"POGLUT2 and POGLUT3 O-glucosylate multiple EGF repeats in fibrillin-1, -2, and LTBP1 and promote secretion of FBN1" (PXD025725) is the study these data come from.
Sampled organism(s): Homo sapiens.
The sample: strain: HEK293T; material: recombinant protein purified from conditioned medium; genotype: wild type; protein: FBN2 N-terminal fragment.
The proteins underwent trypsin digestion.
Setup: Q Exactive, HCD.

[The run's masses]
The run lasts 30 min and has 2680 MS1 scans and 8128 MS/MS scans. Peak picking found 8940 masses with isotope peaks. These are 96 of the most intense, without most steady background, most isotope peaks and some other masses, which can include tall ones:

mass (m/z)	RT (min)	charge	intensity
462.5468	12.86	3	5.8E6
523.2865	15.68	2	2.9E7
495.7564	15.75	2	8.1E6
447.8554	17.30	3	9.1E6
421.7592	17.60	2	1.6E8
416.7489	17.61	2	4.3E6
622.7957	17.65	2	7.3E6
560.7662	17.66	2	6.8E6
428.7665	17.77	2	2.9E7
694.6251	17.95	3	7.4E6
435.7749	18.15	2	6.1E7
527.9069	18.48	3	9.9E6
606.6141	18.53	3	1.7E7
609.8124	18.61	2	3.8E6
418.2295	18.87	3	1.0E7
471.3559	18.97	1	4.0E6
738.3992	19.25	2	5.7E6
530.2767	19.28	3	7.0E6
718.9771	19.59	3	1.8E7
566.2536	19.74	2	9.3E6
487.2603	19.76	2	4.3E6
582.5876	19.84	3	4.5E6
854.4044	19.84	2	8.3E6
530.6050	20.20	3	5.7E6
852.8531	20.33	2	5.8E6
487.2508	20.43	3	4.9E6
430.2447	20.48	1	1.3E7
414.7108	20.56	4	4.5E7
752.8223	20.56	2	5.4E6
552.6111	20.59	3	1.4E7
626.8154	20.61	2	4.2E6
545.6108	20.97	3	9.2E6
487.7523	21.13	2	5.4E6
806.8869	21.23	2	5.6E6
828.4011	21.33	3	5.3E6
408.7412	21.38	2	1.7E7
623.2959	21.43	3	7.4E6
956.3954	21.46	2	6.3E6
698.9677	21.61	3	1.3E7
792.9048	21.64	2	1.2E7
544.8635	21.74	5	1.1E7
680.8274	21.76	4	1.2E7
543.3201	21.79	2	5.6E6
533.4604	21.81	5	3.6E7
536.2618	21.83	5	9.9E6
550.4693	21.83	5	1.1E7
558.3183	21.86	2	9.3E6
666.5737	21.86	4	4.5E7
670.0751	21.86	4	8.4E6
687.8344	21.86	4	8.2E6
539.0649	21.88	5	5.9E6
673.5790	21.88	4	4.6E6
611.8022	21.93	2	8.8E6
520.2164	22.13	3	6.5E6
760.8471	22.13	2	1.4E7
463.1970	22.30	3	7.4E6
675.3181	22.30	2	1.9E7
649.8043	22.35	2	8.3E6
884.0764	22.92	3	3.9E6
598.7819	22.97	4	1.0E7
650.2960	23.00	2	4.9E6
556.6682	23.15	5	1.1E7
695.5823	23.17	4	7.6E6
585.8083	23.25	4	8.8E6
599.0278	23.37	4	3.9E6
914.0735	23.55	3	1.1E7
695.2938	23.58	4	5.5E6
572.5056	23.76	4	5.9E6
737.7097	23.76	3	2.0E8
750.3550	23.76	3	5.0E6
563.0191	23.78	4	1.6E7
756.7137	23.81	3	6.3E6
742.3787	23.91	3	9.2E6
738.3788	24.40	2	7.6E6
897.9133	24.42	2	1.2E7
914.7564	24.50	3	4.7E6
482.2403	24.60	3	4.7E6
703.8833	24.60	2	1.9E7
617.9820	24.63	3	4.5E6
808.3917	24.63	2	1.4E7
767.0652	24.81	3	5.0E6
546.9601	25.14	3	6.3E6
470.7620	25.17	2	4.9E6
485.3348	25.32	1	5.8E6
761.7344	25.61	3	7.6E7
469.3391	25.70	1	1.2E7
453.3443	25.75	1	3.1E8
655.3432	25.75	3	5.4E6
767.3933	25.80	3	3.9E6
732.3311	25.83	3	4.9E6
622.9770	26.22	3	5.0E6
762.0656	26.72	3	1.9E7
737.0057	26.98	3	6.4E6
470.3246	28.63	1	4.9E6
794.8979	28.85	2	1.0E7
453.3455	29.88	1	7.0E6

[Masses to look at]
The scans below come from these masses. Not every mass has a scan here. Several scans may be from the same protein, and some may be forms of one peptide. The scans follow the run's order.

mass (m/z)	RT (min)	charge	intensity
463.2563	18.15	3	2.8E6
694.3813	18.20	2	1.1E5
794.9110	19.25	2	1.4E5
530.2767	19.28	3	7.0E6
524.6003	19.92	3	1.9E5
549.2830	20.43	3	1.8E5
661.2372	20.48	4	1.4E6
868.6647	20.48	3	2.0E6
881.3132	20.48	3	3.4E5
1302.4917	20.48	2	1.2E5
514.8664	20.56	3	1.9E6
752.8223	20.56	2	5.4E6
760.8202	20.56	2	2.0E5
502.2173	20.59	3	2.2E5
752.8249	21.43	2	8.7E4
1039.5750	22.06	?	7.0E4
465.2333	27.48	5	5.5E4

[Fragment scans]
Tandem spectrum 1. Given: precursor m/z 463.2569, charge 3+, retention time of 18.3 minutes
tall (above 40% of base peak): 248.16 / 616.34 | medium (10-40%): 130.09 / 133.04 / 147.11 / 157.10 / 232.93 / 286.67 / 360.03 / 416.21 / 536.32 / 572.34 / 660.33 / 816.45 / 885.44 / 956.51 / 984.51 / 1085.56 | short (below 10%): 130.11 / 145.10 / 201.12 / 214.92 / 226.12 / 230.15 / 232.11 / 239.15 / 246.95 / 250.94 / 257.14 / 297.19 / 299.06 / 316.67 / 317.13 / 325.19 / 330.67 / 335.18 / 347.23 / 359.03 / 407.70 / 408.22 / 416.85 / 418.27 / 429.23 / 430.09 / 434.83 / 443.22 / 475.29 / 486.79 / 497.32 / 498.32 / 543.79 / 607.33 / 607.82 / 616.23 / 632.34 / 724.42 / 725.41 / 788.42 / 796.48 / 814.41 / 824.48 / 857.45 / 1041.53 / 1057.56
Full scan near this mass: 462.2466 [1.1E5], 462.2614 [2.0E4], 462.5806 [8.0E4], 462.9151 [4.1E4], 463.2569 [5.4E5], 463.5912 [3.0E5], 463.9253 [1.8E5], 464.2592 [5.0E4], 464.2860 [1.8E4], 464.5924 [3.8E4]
Interpreted peaks: y1 +K = 147.11, y2 +T = 248.16, y3 +V = 347.23, y4 +A = 418.27, y5 +G = 475.29, y6 +P = 572.34, y6²⁺ = 286.67, y9²⁺ +RPF = 486.79, y10²⁺ +V = 536.32, y11²⁺ +C(+57.02) = 616.34, b2 +GV = 157.10, b3 +C(+57.02) = 317.13, b6²⁺ +VRP = 335.18, b10 = 1041.53, y1-NH3 = 130.09, y2-H2O = 230.15, y4-NH3²⁺ = 201.12, y11-H2O²⁺ = 607.33, y11-NH3²⁺ = 607.82, int PGA = 226.12, int PGAV = 325.19, int C(+57.02)VR = 416.21, imm(C(cam)) = 133.04
Candidate sequences: {"GVC(+57.02)VRPFPGAVTK": "99%"}

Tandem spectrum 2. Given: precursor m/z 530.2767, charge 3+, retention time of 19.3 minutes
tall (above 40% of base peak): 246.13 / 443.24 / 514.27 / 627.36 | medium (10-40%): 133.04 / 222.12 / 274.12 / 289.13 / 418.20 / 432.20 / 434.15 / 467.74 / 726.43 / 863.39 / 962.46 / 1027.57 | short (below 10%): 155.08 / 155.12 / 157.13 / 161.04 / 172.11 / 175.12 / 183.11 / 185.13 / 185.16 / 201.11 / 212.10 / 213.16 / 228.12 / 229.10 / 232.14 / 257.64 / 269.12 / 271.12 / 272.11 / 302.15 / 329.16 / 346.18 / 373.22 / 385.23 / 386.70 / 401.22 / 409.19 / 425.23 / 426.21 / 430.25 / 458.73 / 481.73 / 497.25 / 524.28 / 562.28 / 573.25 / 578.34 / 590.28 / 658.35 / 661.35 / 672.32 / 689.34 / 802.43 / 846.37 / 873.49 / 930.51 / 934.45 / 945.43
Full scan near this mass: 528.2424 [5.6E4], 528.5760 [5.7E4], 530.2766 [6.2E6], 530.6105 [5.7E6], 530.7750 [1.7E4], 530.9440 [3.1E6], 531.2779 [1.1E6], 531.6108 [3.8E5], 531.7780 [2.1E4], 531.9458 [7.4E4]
Interpreted peaks: y1 +R = 175.12, y2 +G = 232.14, y3 +N = 346.18, y4 +P = 443.24, y4²⁺ = 222.12, y5 +A = 514.27, y5²⁺ = 257.64, y6 +L = 627.36, y7 +V = 726.43, y8 +F = 873.49, y9 +G = 930.51, y10 +P = 1027.57, y11²⁺ +K = 578.34, y12²⁺ +C(+57.02) = 658.35, b2 +C(+57.02)I = 274.12, b3 +C(+57.02) = 434.15, b7 = 863.39, b7²⁺ = 432.20, b8 +V = 962.46, b8²⁺ = 481.73, y3-NH3 = 329.16, y4-H2O = 425.23, y4-NH3 = 426.21, y5-NH3 = 497.25, b7-NH3 = 846.37, b8-NH3 = 945.43, a1 = 133.04, a2 = 246.13, int PG = 155.08, int LA-CO = 157.13, int LA = 185.13, int VL-CO = 185.16, int PN = 212.10, int VL = 213.16, int PNG = 269.12, int C(+57.02)K = 289.13, int PGF = 302.15, int PGFV = 401.22, int KPGF = 430.25
Candidate sequences: {"C(+57.02)IC(+57.02)KPGFVLAPNGR": "99%"}

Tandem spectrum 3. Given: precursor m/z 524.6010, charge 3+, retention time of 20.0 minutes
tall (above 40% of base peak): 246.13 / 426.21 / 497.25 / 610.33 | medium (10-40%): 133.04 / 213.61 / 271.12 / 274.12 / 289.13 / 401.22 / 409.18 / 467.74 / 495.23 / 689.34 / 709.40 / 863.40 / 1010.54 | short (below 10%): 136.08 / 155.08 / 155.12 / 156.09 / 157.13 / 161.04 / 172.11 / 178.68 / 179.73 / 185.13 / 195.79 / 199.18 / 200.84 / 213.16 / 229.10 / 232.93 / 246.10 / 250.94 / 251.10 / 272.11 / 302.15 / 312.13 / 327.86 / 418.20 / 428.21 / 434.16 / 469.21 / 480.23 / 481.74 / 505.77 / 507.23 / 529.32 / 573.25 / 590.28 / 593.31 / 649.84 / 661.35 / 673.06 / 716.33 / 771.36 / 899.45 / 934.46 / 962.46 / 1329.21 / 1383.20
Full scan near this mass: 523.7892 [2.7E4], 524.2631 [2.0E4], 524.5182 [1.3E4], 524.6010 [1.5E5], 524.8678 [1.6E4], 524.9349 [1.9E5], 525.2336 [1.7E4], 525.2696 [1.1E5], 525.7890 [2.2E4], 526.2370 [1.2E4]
Relative to scan 2, this peptide measures about 17.03 Da lighter. Recurring here: scan 2's b2, b3, b7, b8 and b8²⁺. Moved by the same mass, divided by the ion's charge: scan 2's y4 to 426.21, y4²⁺ to 213.61, y5 to 497.25, y6 to 610.33, y7 to 709.40.
Interpreted peaks: y4 = 426.21, y4²⁺ = 213.61, y5 +A = 497.25, y6 +L = 610.33, y7 +V = 709.40, y10 +PGF = 1010.54, y10²⁺ = 505.77, y12²⁺ +C(+57.02)K = 649.84, b2 +C(+57.02)I = 274.12, b3 +C(+57.02) = 434.16, b6 +KPG = 716.33, b7 +F = 863.40, b8 +V = 962.46, b8²⁺ = 481.74, y3-NH3 = 312.13, y4-NH3 = 409.18, y5-NH3 = 480.23, y6-NH3 = 593.31, a1 = 133.04, a2 = 246.13, a8 = 934.46, int PG = 155.08, int LA-CO = 157.13, int LA = 185.13, int VL = 213.16, int C(+57.02)K = 289.13, int PGF = 302.15, int PGFV = 401.22
Candidate sequences: {"C(+57.02)IC(+57.02)KPGFVLAPN(-17.03)GR": "70%"}

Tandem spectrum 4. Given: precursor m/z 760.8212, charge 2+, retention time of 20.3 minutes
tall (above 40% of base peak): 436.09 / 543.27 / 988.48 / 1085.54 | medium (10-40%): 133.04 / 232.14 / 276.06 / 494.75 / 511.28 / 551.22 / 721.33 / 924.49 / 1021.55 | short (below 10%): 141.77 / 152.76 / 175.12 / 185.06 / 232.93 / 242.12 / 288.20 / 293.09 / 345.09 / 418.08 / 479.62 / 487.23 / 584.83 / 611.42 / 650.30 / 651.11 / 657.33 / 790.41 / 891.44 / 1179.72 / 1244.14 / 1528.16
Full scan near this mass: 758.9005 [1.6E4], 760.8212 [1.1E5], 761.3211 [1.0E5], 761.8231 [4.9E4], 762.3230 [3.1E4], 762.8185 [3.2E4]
Interpreted peaks: y1 +R = 175.12, y2 +G = 232.14, y5 +GM(+15.99)D = 551.22, y6 +V = 650.30, y7 +A = 721.33, y9 +GL = 891.44, y10 +P = 988.48, y10²⁺ = 494.75, y11 +P = 1085.54, y11²⁺ = 543.27, b2 +C(+57.02)D = 276.06, b3 +C(+57.02) = 436.09, y7-CH4SO = 657.33, y10-CH4SO = 924.49, y11-CH4SO = 1021.55, y11-CH4SO²⁺ = 511.28, b3-H2O = 418.08, a1 = 133.04
Candidate sequences: {"C(+57.02)DC(+57.02)PPGLAVGM(+15.99)DGR": "99%"}

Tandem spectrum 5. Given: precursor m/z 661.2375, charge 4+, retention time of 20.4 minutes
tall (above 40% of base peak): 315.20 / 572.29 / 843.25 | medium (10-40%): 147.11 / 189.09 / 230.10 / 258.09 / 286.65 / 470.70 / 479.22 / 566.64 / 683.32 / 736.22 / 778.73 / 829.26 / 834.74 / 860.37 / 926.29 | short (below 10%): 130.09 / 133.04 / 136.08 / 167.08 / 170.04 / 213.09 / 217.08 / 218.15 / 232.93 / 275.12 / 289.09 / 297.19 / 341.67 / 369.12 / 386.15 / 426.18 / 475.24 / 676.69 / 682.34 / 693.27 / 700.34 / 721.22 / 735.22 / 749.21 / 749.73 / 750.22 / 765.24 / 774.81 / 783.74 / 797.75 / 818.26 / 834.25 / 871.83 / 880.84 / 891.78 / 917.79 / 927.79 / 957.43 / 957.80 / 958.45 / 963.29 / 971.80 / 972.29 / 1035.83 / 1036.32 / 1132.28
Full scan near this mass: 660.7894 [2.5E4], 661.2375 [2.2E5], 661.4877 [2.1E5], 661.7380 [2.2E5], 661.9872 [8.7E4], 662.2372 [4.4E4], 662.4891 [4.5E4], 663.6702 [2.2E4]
Interpreted peaks: y1 +K = 147.11, y2 +A = 218.15, y3 +P = 315.20, y4 +C(+57.02) = 475.24, y5 +P = 572.29, y5²⁺ = 286.65, y6 +Q = 700.34, y7 +C(+57.02) = 860.37, y8 +P = 957.43, y8²⁺ = 479.22, y15²⁺ = 880.84, b2 +SE = 217.08, b9 = 1132.28, y1-NH3 = 130.09, y3-H2O = 297.19, y6-NH3 = 683.32, y8-NH3²⁺ = 470.70, y15-H2O²⁺ = 871.83, a2 = 189.09, int PC(+57.02)Q = 386.15, int PC(+57.02)PA = 426.18, imm(C(cam)) = 133.04, imm(Y) = 136.08
Candidate sequences: {"SEC(+57.02)C(+57.02)C(+57.02)ANPDYGFGEPC(+57.02)QPC(+57.02)PAK and a calcium ion in place of two protons (+37.947 Da), position not fixed by the fragments": "90%"}

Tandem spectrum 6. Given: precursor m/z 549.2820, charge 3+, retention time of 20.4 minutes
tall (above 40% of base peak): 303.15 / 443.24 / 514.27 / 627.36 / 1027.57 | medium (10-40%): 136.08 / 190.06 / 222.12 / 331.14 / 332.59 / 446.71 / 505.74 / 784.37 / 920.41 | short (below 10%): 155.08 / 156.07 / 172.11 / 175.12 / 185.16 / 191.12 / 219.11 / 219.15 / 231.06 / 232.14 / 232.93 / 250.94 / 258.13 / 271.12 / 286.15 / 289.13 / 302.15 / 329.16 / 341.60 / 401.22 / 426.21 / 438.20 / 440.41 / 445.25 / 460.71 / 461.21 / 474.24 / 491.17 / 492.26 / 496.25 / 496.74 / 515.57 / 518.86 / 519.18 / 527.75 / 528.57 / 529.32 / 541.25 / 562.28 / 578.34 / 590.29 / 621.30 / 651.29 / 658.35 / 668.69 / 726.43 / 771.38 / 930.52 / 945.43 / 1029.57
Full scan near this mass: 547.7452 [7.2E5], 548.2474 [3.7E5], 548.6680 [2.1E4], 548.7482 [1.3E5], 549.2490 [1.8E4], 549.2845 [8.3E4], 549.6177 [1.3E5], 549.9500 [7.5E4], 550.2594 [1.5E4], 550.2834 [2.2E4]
Compared with scan 2, the neutral mass is about 57.02 Da heavier. Shared peaks include that scan's y4²⁺, y5, y6, y7, y9, y10, y11²⁺ and y12²⁺. Shifted by that mass, divided by the ion's charge: scan 2's b2 to 331.14, b3 to 491.17, b7 to 920.41, b7²⁺ to 460.71.
Interpreted peaks: y1 +R = 175.12, y2 +G = 232.14, y4 +PN = 443.24, y4²⁺ = 222.12, y5 +A = 514.27, y6 +L = 627.36, y7 +V = 726.43, y9 +GF = 930.52, y10 +P = 1027.57, y11²⁺ +K = 578.34, y12²⁺ +C(+57.02) = 658.35, b2 +(+57.02)-C(+57.02)I = 331.14, b3 +C(+57.02) = 491.17, b7 = 920.41, b7²⁺ = 460.71, y3-NH3 = 329.16, y4-NH3 = 426.21, a1 = 190.06, a2 = 303.15, int PG = 155.08, int C(+57.02)K = 289.13, int PGF = 302.15, int PGFV = 401.22
Candidate sequences: {"(+57.02)-C(+57.02)IC(+57.02)KPGFVLAPNGR": "75%"}

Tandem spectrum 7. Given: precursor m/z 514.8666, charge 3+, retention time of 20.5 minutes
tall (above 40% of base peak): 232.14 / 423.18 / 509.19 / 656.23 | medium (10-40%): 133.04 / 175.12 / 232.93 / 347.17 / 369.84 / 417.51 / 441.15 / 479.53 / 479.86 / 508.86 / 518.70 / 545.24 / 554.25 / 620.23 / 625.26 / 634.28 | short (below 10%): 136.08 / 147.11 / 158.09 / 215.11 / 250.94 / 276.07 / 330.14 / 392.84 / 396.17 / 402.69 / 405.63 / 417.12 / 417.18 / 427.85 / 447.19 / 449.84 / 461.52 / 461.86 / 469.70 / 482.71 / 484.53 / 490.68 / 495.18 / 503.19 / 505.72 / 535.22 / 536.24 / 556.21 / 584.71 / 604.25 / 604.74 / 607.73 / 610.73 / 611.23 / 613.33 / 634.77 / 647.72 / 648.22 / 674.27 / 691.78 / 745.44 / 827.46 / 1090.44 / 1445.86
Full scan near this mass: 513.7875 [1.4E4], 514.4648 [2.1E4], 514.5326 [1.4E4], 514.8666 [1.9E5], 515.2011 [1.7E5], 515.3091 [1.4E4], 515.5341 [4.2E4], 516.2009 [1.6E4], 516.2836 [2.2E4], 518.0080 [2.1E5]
Interpreted peaks: -
Candidate sequences: not identified

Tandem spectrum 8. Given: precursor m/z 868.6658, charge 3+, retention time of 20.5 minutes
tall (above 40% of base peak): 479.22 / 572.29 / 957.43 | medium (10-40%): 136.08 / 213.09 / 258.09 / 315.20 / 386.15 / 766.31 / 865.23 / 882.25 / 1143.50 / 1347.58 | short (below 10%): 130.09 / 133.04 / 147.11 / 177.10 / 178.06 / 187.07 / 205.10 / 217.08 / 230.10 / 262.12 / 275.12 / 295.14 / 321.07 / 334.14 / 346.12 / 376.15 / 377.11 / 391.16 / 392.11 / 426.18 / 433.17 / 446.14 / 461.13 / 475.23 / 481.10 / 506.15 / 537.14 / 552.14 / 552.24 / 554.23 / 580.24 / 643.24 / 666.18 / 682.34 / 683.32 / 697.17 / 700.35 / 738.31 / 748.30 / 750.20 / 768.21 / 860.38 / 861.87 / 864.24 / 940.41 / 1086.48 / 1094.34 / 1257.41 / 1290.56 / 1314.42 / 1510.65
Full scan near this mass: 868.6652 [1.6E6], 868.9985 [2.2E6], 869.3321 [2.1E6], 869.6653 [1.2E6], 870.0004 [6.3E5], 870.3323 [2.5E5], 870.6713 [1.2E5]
Against scan 5, the neutral mass is about 37.95 Da lighter. Shared peaks include that scan's y1, y3, y4, y5, y6, y7, y8 and y8²⁺. Moved by the same mass, divided by the ion's charge: that scan's b9 to 1094.34, y15²⁺ to 861.87.
Interpreted peaks: y1 +K = 147.11, y3 +PA = 315.20, y4 +C(+57.02) = 475.23, y5 +P = 572.29, y6 +Q = 700.35, y7 +C(+57.02) = 860.38, y8 +P = 957.43, y8²⁺ = 479.22, y9 +E = 1086.48, y10 +G = 1143.50, y11 +F = 1290.56, y12 +G = 1347.58, y13 +Y = 1510.65, y15²⁺ +PD = 861.87, b2 +SE = 217.08, b3 +C(+57.02) = 377.11, b4 +C(+57.02) = 537.14, b5 +C(+57.02) = 697.17, b6 +A = 768.21, b7 +N = 882.25, b9 +PD = 1094.34, b10 +Y = 1257.41, b11 +G = 1314.42, y1-NH3 = 130.09, y6-NH3 = 683.32, y8-NH3 = 940.41, b6-H2O = 750.20, b7-H2O = 864.24, b7-NH3 = 865.23, int GF-CO = 177.10, int GE = 187.07, int GF = 205.10, int PD = 213.09, int PC(+57.02)-CO = 230.10, int PC(+57.02) = 258.09, int GFG = 262.12, int C(+57.02)C(+57.02) = 321.07, int FGE = 334.14, int C(+57.02)AN = 346.12, int PDY = 376.15, int PC(+57.02)Q = 386.15, int GFGE = 391.16, int C(+57.02)C(+57.02)A = 392.11, int PC(+57.02)PA = 426.18, int PDYG = 433.17, int C(+57.02)C(+57.02)C(+57.02) = 481.10, int C(+57.02)C(+57.02)AN = 506.15, int C(+57.02)C(+57.02)C(+57.02)A = 552.14, int PDYGF = 580.24, int PC(+57.02)QPC(+57.02) = 643.24, imm(C(cam)) = 133.04, imm(Y) = 136.08
Candidate sequences: {"SEC(+57.02)C(+57.02)C(+57.02)ANPDYGFGEPC(+57.02)QPC(+57.02)PAK": "99%"}

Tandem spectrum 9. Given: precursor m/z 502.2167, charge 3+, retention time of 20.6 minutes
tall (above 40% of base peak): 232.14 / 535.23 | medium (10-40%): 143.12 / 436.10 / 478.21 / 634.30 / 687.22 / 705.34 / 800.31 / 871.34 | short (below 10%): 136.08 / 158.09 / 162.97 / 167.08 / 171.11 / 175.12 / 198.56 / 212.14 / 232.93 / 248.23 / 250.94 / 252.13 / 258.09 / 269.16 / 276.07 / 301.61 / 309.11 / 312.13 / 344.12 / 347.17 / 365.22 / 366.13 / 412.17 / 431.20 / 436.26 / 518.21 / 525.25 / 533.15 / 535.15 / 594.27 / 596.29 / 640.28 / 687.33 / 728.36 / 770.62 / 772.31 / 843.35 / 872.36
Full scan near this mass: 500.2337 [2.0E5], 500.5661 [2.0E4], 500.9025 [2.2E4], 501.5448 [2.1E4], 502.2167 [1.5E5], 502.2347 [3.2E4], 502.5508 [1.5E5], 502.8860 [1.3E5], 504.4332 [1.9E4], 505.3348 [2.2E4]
Relative to scan 4, this peptide measures about 16.00 Da lighter. The peaks in common include scan 4's b2, b3, y1 and y2. Moved by the same mass: that scan's y5 to 535.23, y6 to 634.30, y7 to 705.34.
Interpreted peaks: y1 +R = 175.12, y2 +G = 232.14, y3 +D = 347.17, y4 +M = 478.21, y5 +G = 535.23, y6 +V = 634.30, y7 +A = 705.34, b2 +C(+57.02)D = 276.07, b3 +C(+57.02) = 436.10, b4 +P = 533.15, b6 +PG = 687.22, b7 +L = 800.31, b8 +A = 871.34, y1-NH3 = 158.09, y5-NH3 = 518.21, y7-H2O = 687.33, a7 = 772.31, a8 = 843.35, int GL-CO = 143.12, int GL = 171.11, int PPG = 252.13, int C(+57.02)P = 258.09, int PPGL = 365.22, int C(+57.02)PPG = 412.17, int PPGLA = 436.26
Candidate sequences: {"C(+57.02)DC(+57.02)PPGLAVGMDGR": "99%"}

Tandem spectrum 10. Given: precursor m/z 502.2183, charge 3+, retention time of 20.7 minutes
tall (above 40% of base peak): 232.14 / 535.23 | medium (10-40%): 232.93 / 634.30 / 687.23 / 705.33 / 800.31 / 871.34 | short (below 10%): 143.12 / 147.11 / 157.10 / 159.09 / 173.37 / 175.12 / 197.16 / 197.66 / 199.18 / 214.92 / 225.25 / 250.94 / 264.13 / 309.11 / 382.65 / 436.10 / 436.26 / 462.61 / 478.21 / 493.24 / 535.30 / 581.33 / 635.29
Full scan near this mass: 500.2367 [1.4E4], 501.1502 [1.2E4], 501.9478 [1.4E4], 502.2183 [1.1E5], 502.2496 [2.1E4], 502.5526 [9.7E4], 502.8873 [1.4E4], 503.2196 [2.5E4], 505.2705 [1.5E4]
Same precursor as scan 9 and at about the same time. The peaks in common include scan 9's b7, b8, y1, y2, y4, y5, y6 and y7.
Interpreted peaks: y1 +R = 175.12, y2 +G = 232.14, y4 +MD = 478.21, y5 +G = 535.23, y6 +V = 634.30, y7 +A = 705.33, b3 +C(+57.02)DC(+57.02) = 436.10, b6 +PPG = 687.23, b7 +L = 800.31, b8 +A = 871.34, int VG = 157.10, int PPGLA = 436.26
Candidate sequences: {"C(+57.02)DC(+57.02)PPGLAVGMDGR": "99%"}

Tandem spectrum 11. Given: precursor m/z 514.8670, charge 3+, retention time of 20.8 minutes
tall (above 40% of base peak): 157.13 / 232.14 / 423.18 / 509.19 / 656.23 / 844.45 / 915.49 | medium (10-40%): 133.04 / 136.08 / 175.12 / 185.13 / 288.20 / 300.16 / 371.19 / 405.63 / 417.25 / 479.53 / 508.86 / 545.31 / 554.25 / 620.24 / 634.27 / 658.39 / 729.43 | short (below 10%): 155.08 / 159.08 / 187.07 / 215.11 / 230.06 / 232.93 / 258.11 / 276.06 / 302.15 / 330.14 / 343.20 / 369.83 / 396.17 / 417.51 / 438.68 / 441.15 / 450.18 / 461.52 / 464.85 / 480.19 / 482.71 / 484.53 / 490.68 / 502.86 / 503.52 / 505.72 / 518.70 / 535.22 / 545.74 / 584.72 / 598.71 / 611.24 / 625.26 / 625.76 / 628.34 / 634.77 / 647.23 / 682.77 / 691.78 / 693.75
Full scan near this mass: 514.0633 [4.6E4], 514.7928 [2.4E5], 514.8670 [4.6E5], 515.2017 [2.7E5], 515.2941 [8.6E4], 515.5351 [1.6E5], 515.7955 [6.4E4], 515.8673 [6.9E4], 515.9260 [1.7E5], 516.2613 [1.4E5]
Interpreted peaks: y1 +R = 175.12, y2 +G = 232.14, y10²⁺ = 505.72, y11²⁺ +P = 554.25, y11³⁺ = 369.83, y12³⁺ +C(+57.02) = 423.18, y13²⁺ +D = 691.78, y13³⁺ = 461.52, b2 +C(+57.02)D = 276.06, y2-NH3 = 215.11, y11-NH3²⁺ = 545.74, y12-H2O²⁺ = 625.26, y12-NH3²⁺ = 625.76, y13-H2O²⁺ = 682.77, a1 = 133.04, precursor-H2O³⁺ = 508.86, precursor-NH3³⁺ = 509.19
Candidate sequences: {"C(+57.02)DC(+57.02)PPGLAVGMDGR, carrying a calcium ion in place of two protons (+37.947 Da) at an undetermined site": "30%"}

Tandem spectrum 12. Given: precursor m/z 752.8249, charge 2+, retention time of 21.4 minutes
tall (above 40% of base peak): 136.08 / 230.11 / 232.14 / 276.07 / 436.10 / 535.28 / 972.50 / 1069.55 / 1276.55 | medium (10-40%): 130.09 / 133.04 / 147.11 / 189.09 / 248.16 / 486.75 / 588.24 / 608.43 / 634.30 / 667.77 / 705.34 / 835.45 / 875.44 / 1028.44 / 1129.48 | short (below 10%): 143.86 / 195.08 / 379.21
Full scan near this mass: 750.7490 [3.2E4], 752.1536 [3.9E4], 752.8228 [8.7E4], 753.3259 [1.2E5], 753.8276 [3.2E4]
The same neutral mass as scan 10, in a different charge state. Shared peaks include scan 10's b3, y2, y6 and y7.
Interpreted peaks: y2 +GR = 232.14, y6 = 634.30, y7 +A = 705.34, y9 +GL = 875.44, y10 +P = 972.50, y10²⁺ = 486.75, y11 +P = 1069.55, y11²⁺ = 535.28, b2 +C(+57.02)D = 276.07, b3 +C(+57.02) = 436.10, a1 = 133.04
Candidate sequences: {"C(+57.02)DC(+57.02)PPGLAVGMDGR": "99%"}
Another precursor seems to contribute: TQFTC(+57.02)EC(+57.02)SIGFR/2 at m/z 753.33, with b2 = 230.11, y3 = 379.21, y8 = 1028.44, y9 = 1129.48, y10 = 1276.55

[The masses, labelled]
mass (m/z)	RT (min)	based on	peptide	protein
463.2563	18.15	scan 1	GVC(+57.02)VRPFPGAVTK	FBN2
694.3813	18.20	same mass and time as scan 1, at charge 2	GVC(+57.02)VRPFPGAVTK	FBN2
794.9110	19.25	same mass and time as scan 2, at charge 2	C(+57.02)IC(+57.02)KPGFVLAPNGR	FBN2
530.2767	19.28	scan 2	C(+57.02)IC(+57.02)KPGFVLAPNGR	FBN2
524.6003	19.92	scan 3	C(+57.02)IC(+57.02)KPGFVLAPN(-17.03)GR (uncertain)	FBN2, if the peptide is right
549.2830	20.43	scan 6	(+57.02)-C(+57.02)IC(+57.02)KPGFVLAPNGR (uncertain)	FBN2, if the peptide is right
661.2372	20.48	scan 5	SEC(+57.02)C(+57.02)C(+57.02)ANPDYGFGEPC(+57.02)QPC(+57.02)PAK plus a calcium ion in place of two protons (+37.947 Da), site not determined	FBN2
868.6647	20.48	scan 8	SEC(+57.02)C(+57.02)C(+57.02)ANPDYGFGEPC(+57.02)QPC(+57.02)PAK	FBN2
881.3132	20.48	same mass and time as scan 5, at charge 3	SEC(+57.02)C(+57.02)C(+57.02)ANPDYGFGEPC(+57.02)QPC(+57.02)PAK and a calcium ion in place of two protons (+37.947 Da), position not fixed by the fragments	FBN2
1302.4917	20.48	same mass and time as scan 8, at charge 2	SEC(+57.02)C(+57.02)C(+57.02)ANPDYGFGEPC(+57.02)QPC(+57.02)PAK	FBN2
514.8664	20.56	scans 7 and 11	C(+57.02)DC(+57.02)PPGLAVGMDGR and a calcium ion in place of two protons (+37.947 Da), position not fixed by the fragments (only a guess)	FBN2, if the peptide is right
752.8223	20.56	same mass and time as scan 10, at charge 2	C(+57.02)DC(+57.02)PPGLAVGMDGR	FBN2
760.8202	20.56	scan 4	C(+57.02)DC(+57.02)PPGLAVGM(+15.99)DGR	FBN2
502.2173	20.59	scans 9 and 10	C(+57.02)DC(+57.02)PPGLAVGMDGR	FBN2
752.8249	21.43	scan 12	C(+57.02)DC(+57.02)PPGLAVGMDGR	FBN2
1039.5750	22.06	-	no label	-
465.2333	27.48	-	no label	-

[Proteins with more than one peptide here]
- Scans 1, 2, 4, 5, 8, 9, 10 and 12: 4 peptides of Fibrillin-2 (FBN2, P35556). These scans cover residues 641-654, 682-695 and 713-747 of its 2912 residues. Scans 3, 6 and 11 may belong here too.